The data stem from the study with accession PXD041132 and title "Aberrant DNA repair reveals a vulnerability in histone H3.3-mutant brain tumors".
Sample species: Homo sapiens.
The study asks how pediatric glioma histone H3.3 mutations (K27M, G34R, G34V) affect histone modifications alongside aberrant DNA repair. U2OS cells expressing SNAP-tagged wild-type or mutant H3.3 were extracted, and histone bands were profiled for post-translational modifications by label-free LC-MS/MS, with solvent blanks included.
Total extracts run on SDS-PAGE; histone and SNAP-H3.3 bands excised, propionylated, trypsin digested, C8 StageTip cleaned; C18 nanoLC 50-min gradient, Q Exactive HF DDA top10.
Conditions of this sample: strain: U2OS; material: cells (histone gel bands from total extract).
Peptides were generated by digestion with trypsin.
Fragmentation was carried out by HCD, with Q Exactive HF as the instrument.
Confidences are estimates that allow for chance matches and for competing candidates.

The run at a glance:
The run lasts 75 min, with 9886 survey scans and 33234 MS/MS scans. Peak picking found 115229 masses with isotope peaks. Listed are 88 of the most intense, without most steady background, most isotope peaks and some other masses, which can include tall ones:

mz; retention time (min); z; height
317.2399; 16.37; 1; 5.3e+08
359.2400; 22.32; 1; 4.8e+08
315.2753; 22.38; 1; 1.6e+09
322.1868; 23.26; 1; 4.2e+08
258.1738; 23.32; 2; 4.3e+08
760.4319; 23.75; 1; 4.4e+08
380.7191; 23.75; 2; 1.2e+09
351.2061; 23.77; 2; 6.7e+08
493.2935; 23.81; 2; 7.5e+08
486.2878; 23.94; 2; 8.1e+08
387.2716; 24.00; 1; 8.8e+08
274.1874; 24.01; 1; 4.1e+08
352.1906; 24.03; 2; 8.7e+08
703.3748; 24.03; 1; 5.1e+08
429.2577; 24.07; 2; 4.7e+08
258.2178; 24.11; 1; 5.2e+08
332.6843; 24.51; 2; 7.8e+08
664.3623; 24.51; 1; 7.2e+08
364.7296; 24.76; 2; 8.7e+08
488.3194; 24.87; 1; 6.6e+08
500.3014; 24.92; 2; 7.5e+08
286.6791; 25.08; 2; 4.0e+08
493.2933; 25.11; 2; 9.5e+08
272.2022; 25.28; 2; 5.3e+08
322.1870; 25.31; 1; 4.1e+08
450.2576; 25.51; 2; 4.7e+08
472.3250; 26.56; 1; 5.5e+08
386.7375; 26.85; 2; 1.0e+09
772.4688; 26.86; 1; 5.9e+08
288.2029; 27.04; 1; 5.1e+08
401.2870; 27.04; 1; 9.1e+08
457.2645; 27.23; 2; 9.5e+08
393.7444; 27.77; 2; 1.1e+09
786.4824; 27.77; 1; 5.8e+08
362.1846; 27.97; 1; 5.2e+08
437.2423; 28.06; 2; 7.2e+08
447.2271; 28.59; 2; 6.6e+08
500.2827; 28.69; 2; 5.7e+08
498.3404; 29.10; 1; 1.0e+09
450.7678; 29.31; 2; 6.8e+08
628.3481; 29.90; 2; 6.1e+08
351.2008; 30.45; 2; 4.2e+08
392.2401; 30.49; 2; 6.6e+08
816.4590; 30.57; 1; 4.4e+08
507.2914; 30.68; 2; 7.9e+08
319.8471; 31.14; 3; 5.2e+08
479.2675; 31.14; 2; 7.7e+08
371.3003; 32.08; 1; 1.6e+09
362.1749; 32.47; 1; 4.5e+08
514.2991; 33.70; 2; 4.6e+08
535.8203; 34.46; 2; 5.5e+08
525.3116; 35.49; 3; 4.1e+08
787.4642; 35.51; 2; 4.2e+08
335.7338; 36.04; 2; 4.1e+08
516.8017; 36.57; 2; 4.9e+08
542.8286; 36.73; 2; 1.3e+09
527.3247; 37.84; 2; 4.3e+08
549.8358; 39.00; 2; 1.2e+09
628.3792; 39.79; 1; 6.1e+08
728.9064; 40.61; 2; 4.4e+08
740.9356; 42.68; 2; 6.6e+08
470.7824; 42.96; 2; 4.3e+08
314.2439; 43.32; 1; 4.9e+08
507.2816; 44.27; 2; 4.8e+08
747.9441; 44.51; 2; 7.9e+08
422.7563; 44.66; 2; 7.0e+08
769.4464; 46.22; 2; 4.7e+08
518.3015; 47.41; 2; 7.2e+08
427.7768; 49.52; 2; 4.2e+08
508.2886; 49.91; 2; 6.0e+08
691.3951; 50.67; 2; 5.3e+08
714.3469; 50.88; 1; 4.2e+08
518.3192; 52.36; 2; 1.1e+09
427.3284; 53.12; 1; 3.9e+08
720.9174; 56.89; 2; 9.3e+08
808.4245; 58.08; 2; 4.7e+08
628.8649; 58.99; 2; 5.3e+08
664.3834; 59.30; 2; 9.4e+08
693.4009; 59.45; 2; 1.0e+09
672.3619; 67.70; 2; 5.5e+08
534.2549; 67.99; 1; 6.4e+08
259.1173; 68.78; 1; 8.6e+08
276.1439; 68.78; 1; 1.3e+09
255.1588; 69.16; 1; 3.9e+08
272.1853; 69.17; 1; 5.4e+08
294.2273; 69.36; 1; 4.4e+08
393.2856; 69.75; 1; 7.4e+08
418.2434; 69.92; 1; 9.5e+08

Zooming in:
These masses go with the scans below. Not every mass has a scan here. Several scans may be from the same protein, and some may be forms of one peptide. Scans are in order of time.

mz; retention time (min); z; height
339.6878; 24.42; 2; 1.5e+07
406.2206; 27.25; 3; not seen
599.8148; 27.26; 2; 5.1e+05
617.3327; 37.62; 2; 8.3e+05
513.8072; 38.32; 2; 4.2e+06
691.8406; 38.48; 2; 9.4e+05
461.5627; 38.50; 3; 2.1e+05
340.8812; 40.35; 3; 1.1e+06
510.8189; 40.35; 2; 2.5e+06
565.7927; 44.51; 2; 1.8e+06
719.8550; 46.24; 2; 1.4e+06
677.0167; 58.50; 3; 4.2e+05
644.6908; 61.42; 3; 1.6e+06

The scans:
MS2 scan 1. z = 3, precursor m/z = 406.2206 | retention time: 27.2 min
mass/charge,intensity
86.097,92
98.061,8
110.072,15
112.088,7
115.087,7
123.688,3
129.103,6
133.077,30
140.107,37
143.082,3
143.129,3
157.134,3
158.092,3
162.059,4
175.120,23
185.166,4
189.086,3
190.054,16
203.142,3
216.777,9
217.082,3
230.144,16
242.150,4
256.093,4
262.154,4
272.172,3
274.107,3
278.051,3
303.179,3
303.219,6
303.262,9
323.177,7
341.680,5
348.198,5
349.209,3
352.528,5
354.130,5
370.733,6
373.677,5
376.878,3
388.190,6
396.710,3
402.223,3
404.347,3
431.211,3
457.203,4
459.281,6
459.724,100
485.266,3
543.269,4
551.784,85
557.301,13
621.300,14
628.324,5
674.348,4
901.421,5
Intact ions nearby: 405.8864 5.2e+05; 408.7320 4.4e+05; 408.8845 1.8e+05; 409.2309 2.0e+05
Fragment ions: 175.120 -> y1 +R; 303.179 -> y2 +Q; 459.281 -> y3 +R; 230.144 -> y3++; 323.177 -> y5++ +AD; 431.211 -> y7++ +SE; 459.724 -> y8++ +G; 551.784 -> y9++ +K[+56.0262]; 158.092 -> y1-NH3; 628.324 -> y5-NH3; 901.421 -> y8-NH3; 543.269 -> y9-NH3++; 189.086 -> int SE-CO; 217.082 -> int SE; 242.150 -> int K[+56.0262]G; 86.097 -> immonium L/I; 112.088 -> immonium R-NH3
Candidate peptides:
1. IK[+56.0262]GSEADRQR as its M+1 isotope, 90%
Source protein: Methionine--tRNA ligase, cytoplasmic (MARS1, P56192)

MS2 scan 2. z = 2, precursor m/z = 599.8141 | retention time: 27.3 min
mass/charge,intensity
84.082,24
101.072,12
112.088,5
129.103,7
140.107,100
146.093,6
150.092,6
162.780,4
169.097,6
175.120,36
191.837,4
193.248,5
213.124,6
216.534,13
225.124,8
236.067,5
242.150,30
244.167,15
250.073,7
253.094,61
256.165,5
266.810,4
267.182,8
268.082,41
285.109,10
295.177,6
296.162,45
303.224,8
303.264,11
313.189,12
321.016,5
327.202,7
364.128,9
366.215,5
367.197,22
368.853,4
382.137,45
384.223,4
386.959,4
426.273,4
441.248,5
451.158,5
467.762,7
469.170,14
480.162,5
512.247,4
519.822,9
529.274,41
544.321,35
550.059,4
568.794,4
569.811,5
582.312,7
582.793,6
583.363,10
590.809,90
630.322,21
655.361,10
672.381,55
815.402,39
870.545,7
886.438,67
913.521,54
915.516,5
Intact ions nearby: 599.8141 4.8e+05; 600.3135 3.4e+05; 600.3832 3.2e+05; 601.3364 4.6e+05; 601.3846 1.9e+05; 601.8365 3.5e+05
Fragment ions: 175.120 -> y1 +R; 529.274 -> y4 +PQE; 630.322 -> y5 +T; 815.402 -> y7 +GQ; 886.438 -> y8 +A; 313.189 -> b2 +QK[+56.0262]; 384.223 -> b3 +A; 441.248 -> b4 +G; 512.247 -> y4-NH3; 295.177 -> b2-H2O; 296.162 -> b2-NH3; 366.215 -> b3-H2O; 367.197 -> b3-NH3; 101.072 -> a1; 590.809 -> prec-H2O++; 112.088 -> immonium R-NH3
Candidate peptides:
1. QK[+56.0262]AGQTPQER, 90%
Source protein: Fatty acyl-CoA reductase 1 (FAR1, Q8WVX9)

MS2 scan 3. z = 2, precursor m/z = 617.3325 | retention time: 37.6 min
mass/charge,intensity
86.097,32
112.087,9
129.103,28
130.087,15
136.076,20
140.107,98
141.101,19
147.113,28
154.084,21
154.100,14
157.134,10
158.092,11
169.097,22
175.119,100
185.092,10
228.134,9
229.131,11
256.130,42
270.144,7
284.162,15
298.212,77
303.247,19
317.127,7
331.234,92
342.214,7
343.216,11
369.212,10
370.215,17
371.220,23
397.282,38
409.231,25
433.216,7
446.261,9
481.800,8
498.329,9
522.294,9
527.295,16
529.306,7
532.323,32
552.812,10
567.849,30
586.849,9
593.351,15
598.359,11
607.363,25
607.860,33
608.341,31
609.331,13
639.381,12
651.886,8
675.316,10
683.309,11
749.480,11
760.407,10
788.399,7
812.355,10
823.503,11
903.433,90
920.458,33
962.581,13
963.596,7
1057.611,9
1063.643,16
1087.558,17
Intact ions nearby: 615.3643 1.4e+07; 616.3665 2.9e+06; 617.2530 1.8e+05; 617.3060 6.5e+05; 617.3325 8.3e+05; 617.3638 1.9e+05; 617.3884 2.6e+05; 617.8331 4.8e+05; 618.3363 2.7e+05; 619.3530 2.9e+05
Fragment ions: 147.113 -> y1 +K; 331.234 -> y2 +K[+56.0262]; 446.261 -> y3 +D; 552.812 -> y8++; 433.216 -> b3 +ERF; 675.316 -> b5 +QN; 788.399 -> b6 +L; 903.433 -> b7 +D; 1087.558 -> b8 +K[+56.0262]; 129.103 -> y1-H2O; 130.087 -> y1-NH3; 760.407 -> a6; 86.097 -> immonium L/I; 112.087 -> immonium R-NH3
Candidate peptides:
1. ERFQNLDK[+56.0262]K, 90%
Source protein: Actin-related protein 2/3 complex subunit 1B (ARPC1B, O15143)

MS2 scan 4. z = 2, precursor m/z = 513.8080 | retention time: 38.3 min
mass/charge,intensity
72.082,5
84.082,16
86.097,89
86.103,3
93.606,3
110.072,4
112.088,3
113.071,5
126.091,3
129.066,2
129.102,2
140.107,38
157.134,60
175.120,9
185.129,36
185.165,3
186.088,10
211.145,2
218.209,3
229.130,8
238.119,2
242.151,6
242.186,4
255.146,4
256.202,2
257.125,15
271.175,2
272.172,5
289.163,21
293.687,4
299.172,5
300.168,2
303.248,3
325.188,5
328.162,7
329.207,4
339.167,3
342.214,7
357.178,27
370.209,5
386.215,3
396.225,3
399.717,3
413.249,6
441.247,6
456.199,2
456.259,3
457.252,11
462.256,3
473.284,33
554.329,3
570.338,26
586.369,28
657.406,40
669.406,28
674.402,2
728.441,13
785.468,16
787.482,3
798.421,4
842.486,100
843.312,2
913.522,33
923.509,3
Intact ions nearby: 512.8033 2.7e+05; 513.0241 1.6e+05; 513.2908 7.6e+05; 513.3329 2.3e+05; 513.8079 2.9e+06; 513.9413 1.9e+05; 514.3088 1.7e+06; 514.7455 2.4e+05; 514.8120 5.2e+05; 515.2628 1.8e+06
Fragment ions: 175.120 -> y1 +R; 289.163 -> y3 +GG; 473.284 -> y4 +K[+56.0262]; 586.369 -> y5 +I; 293.687 -> y5++; 657.406 -> y6 +A; 329.207 -> y6++; 728.441 -> y7 +A; 785.468 -> y8 +G; 842.486 -> y9 +G; 913.522 -> y10 +A; 185.129 -> b2 +LA; 242.151 -> b3 +G; 299.172 -> b4 +G; 370.209 -> b5 +A; 441.247 -> b6 +A; 554.329 -> b7 +I; 456.259 -> y4-NH3; 157.134 -> a2; 271.175 -> a4; 342.214 -> a5; 413.249 -> a6; 129.066 -> int AG; 186.088 -> int AGG; 257.125 -> int AGGA; 86.097 -> immonium L/I; 112.088 -> immonium R-NH3
Candidate peptides:
1. LAGGAAIK[+56.0262]GGR, 90%
Source protein: Heterogeneous nuclear ribonucleoprotein D-like (HNRNPDL, O14979)

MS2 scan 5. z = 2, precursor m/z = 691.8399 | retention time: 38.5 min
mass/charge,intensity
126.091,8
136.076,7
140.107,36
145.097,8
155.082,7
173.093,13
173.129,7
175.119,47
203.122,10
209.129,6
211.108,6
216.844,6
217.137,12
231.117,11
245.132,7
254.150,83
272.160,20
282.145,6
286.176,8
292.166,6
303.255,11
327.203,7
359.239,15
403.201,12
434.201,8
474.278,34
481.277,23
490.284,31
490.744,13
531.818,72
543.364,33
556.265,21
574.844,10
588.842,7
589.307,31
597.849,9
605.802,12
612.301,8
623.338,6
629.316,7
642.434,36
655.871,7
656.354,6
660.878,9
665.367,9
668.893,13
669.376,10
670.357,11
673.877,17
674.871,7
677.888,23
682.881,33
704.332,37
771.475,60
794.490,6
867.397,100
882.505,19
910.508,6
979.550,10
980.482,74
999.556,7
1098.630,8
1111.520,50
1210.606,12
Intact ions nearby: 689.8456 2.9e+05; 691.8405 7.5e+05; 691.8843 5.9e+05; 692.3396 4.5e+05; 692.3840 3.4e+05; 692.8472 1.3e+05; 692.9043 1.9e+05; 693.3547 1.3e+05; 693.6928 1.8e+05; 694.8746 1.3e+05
Fragment ions: 175.119 -> y1 +R; 474.278 -> y4 +GNK; 589.307 -> y5 +D; 704.332 -> y6 +D; 867.397 -> y7 +Y; 434.201 -> y7++; 980.482 -> y8 +L; 490.744 -> y8++; 1111.520 -> y9 +M; 556.265 -> y9++; 605.802 -> y10++ +V; 173.093 -> b2 +AT; 272.160 -> b3 +V; 403.201 -> b4 +M; 155.082 -> b2-H2O; 254.150 -> b3-H2O; 145.097 -> a2; 203.122 -> int VM-CO; 217.137 -> int ML-CO; 231.117 -> int VM; 245.132 -> int ML; 136.076 -> immonium Y
Candidate peptides:
1. ATVMLYDDGNKR, 99%
Source protein: Vasodilator-stimulated phosphoprotein (VASP, P50552)

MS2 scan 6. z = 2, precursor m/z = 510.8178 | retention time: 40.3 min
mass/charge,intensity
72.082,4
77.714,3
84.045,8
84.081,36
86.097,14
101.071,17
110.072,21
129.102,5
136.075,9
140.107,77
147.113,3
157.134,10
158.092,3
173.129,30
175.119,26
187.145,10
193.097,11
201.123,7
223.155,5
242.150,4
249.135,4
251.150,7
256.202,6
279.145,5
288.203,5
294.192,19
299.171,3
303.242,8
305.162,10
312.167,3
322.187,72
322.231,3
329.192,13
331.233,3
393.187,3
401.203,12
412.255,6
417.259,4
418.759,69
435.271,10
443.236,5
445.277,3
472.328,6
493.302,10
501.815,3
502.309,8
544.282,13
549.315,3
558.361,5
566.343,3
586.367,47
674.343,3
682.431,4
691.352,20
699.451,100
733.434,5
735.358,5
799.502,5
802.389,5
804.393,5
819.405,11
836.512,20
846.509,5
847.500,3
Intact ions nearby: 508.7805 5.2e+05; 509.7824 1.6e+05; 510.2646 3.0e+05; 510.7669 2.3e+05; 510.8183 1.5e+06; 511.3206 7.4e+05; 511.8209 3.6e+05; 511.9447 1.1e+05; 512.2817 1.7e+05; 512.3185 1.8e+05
Fragment ions: 175.119 -> y1 +R; 288.203 -> y2 +L; 472.328 -> y3 +K[+56.0262]; 586.367 -> y4 +N; 699.451 -> y5 +L; 836.512 -> y6 +H; 418.759 -> y6++; 322.187 -> b2 +K[+56.0262]H; 435.271 -> b3 +L; 549.315 -> b4 +N; 733.434 -> b5 +K[+56.0262]; 158.092 -> y1-NH3; 682.431 -> y5-NH3; 305.162 -> b2-NH3; 417.259 -> b3-H2O; 157.134 -> a1; 294.192 -> a2; 501.815 -> prec-H2O++; 502.309 -> prec-NH3++; 223.155 -> int HL-CO; 251.150 -> int HL; 299.171 -> int NK[+56.0262]; 412.255 -> int LNK[+56.0262]; 86.097 -> immonium L/I; 110.072 -> immonium H
Candidate peptides:
1. K[+56.0262]HLNK[+56.0262]LR, 90%
Source protein: Fatty acyl-CoA reductase 1 (FAR1, Q8WVX9)

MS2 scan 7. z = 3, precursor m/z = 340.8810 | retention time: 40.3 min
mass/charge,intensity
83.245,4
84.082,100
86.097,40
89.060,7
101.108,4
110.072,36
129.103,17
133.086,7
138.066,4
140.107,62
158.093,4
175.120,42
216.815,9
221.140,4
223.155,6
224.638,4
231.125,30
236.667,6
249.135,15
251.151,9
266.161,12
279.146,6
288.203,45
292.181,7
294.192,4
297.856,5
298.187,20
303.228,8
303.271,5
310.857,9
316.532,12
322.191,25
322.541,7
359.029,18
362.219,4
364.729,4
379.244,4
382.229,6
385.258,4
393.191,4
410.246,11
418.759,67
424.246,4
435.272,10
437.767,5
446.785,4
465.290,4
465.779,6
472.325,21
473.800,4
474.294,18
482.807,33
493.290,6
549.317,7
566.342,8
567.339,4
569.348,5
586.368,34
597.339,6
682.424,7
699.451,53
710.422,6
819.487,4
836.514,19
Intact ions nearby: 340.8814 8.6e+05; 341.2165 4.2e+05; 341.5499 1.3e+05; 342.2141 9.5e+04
The same neutral mass as scan 6, at another charge and at about the same time. Recurring here: scan 6's b4, y1, y2, y3, y4, y5, y6 and y6++.
Fragment ions: 175.120 -> y1 +R; 288.203 -> y2 +L; 472.325 -> y3 +K[+56.0262]; 236.667 -> y3++; 586.368 -> y4 +N; 699.451 -> y5 +L; 836.514 -> y6 +H; 418.759 -> y6++; 322.191 -> b2 +K[+56.0262]H; 435.272 -> b3 +L; 549.317 -> b4 +N; 158.093 -> y1-NH3; 569.348 -> y4-NH3; 682.424 -> y5-NH3; 819.487 -> y6-NH3; 410.246 -> y6-NH3++; 294.192 -> a2; 223.155 -> int HL-CO; 251.151 -> int HL; 86.097 -> immonium L/I; 110.072 -> immonium H
Candidate peptides:
1. K[+56.0262]HLNK[+56.0262]LR, 65%
2. [+56.0262]-KHLNK[+56.0262]LR, 25%
Source protein: Fatty acyl-CoA reductase 1 (FAR1, Q8WVX9)

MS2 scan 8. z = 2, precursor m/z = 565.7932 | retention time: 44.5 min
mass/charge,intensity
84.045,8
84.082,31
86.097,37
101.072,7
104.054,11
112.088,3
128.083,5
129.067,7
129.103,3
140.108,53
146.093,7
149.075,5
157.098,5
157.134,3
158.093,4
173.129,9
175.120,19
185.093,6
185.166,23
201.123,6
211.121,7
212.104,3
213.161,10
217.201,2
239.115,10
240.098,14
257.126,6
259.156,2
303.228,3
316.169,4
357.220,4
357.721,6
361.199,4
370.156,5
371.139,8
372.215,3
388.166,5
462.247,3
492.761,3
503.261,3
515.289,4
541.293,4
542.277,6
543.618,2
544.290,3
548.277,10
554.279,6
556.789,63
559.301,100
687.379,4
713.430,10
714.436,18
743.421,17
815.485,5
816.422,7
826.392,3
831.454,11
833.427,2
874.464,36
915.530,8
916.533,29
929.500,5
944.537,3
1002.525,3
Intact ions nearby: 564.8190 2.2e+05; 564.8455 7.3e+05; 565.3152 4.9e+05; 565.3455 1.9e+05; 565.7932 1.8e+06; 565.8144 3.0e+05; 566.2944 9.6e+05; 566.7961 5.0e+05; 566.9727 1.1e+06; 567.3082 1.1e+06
Fragment ions: 175.120 -> y1 +R; 361.199 -> y2 +W; 462.247 -> y3 +T; 559.301 -> y4 +P; 743.421 -> y5 +K[+56.0262]; 372.215 -> y5++; 874.464 -> y6 +M; 1002.525 -> y7 +Q; 257.126 -> b2 +QQ; 388.166 -> b3 +M; 158.093 -> y1-NH3; 541.293 -> y4-H2O; 542.277 -> y4-NH3; 492.761 -> y7-H2O++; 239.115 -> b2-H2O; 240.098 -> b2-NH3; 370.156 -> b3-H2O; 371.139 -> b3-NH3; 554.279 -> b4-H2O; 101.072 -> a1; 556.789 -> prec-H2O++; 316.169 -> int MK[+56.0262]; 84.045 -> immonium Q-NH3; 104.054 -> immonium M; 112.088 -> immonium R-NH3
Candidate peptides:
1. QQMK[+56.0262]PTWR, 90%
Source protein: Xaa-Arg dipeptidase (PM20D2, Q8IYS1)

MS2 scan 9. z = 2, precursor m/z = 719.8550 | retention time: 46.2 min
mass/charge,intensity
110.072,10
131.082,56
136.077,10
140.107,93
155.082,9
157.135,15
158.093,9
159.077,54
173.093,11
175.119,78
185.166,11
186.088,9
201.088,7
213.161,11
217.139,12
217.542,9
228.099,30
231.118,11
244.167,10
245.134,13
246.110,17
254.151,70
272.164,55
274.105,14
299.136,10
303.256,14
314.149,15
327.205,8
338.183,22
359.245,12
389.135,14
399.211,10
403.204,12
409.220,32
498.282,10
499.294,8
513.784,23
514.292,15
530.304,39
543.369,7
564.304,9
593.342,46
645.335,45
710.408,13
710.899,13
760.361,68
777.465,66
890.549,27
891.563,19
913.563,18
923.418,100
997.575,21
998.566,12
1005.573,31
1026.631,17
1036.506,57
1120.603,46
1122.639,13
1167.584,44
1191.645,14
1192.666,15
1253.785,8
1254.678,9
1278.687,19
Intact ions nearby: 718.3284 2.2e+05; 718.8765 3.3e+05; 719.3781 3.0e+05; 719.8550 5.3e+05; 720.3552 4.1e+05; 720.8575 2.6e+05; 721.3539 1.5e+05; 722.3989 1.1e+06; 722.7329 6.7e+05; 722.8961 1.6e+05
Compared with scan 5, this peptide measures about 56.03 Da heavier. Shared peaks include that scan's b2, b3, b4 and y1. Shifted by that mass: that scan's y4 to 530.304, y5 to 645.335, y6 to 760.361, y7 to 923.418, y8 to 1036.506.
Fragment ions: 175.119 -> y1 +R; 359.245 -> y2 +K[+56.0262]; 530.304 -> y4 +GN; 645.335 -> y5 +D; 760.361 -> y6 +D; 923.418 -> y7 +Y; 1036.506 -> y8 +L; 173.093 -> b2 +AT; 272.164 -> b3 +V; 403.204 -> b4 +M; 158.093 -> y1-NH3; 155.082 -> b2-H2O; 254.151 -> b3-H2O; 498.282 -> b5-H2O; 244.167 -> a3; 136.077 -> immonium Y
Candidate peptides:
1. ATVMLYDDGNK[+56.0262]R, 90%
Source protein: Vasodilator-stimulated phosphoprotein (VASP, P50552)

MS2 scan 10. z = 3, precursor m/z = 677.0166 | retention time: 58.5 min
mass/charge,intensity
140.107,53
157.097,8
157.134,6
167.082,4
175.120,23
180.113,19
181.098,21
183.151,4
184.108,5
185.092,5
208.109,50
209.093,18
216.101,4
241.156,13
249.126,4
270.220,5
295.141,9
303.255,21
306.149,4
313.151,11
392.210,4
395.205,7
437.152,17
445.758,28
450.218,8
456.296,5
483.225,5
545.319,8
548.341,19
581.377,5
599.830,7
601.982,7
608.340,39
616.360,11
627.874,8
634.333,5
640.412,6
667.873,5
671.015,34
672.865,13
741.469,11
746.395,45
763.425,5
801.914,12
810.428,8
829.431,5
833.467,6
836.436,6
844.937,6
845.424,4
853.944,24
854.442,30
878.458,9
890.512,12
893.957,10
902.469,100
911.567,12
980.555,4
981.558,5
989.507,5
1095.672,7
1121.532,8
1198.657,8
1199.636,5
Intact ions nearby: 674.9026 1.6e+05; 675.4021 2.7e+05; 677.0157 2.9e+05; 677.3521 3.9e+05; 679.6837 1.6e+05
Fragment ions: 175.120 -> y1 +R; 890.512 -> y6; 445.758 -> y6++; 608.340 -> y9++ +PLD; 672.865 -> y10++ +E; 746.395 -> y11++ +F; 810.428 -> y12++ +Q; 853.944 -> y13++ +S; 902.469 -> y14++ +P; 601.982 -> y14+++; 634.333 -> y15+++ +P; 1198.657 -> y9-NH3; 599.830 -> y9-NH3++; 801.914 -> y12-NH3++; 844.937 -> y13-H2O++; 845.424 -> y13-NH3++; 893.957 -> y14-NH3++; 208.109 -> b2-H2O; 209.093 -> b2-NH3; 306.149 -> b3-NH3; 1121.532 -> b10-H2O; 671.015 -> prec-H2O+++; 157.097 -> int PS-CO; 167.082 -> int PS-H2O; 185.092 -> int PS; 216.101 -> int SQ; 295.141 -> int PSQ-H2O; 313.151 -> int PSQ; 854.442 -> y13++ iso1
Candidate peptides:
1. QPPSQFEPLDMK[+56.0262]LMRR, 90%
Source protein: DNA replication licensing factor MCM7 (MCM7, P33993)

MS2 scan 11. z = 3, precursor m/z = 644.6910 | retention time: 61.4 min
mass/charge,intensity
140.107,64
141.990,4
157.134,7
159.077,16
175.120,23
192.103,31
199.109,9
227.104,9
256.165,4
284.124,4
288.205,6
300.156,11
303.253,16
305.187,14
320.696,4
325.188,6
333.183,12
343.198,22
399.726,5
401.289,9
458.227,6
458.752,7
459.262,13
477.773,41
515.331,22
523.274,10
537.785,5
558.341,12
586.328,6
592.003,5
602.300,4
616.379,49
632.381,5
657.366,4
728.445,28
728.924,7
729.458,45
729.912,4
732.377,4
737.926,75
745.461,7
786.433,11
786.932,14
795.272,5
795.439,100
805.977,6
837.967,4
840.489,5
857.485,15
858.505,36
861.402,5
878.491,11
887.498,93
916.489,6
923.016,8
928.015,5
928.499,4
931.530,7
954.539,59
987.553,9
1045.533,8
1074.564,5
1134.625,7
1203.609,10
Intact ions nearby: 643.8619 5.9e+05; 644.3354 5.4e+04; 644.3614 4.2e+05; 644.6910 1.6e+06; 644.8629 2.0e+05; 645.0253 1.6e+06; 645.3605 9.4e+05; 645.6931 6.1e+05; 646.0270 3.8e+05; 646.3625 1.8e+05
Fragment ions: 175.120 -> y1 +R; 616.379 -> y5; 858.505 -> y7 +IE; 987.553 -> y8 +E; 857.485 -> b7; 840.489 -> y7-H2O
Candidate peptides:
1. M[+15.9949]GILEK[+56.0262]ISEIEKEIAR as its M+1 isotope, 40%
2. other, 60%
Source protein: Developmentally-regulated GTP-binding protein 2 (DRG2, P55039), if the peptide is right

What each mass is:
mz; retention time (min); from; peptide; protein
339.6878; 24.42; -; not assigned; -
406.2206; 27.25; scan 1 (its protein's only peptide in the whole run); IK[+56.0262]GSEADRQR as its M+1 isotope; MARS1 (rests on one peptide)
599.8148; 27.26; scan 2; QK[+56.0262]AGQTPQER; FAR1
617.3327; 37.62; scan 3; ERFQNLDK[+56.0262]K; ARPC1B
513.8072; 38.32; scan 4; LAGGAAIK[+56.0262]GGR; HNRNPDL
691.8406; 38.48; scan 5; ATVMLYDDGNKR; VASP
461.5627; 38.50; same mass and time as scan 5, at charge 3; ATVMLYDDGNKR; VASP
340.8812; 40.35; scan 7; K[+56.0262]HLNK[+56.0262]LR (site uncertain); FAR1
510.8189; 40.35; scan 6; K[+56.0262]HLNK[+56.0262]LR; FAR1
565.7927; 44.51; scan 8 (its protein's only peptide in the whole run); QQMK[+56.0262]PTWR; PM20D2 (rests on one peptide)
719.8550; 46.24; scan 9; ATVMLYDDGNK[+56.0262]R; VASP
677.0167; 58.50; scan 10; QPPSQFEPLDMK[+56.0262]LMRR; MCM7
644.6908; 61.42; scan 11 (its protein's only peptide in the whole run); M[+15.9949]GILEK[+56.0262]ISEIEKEIAR as its M+1 isotope (only a guess); DRG2, if the peptide is right (rests on one peptide)

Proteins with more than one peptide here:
- Scans 2, 6 and 7: 2 peptides of Fatty acyl-CoA reductase 1 (FAR1, Q8WVX9). These scans cover residues 46-55 and 458-464 of its 515 residues.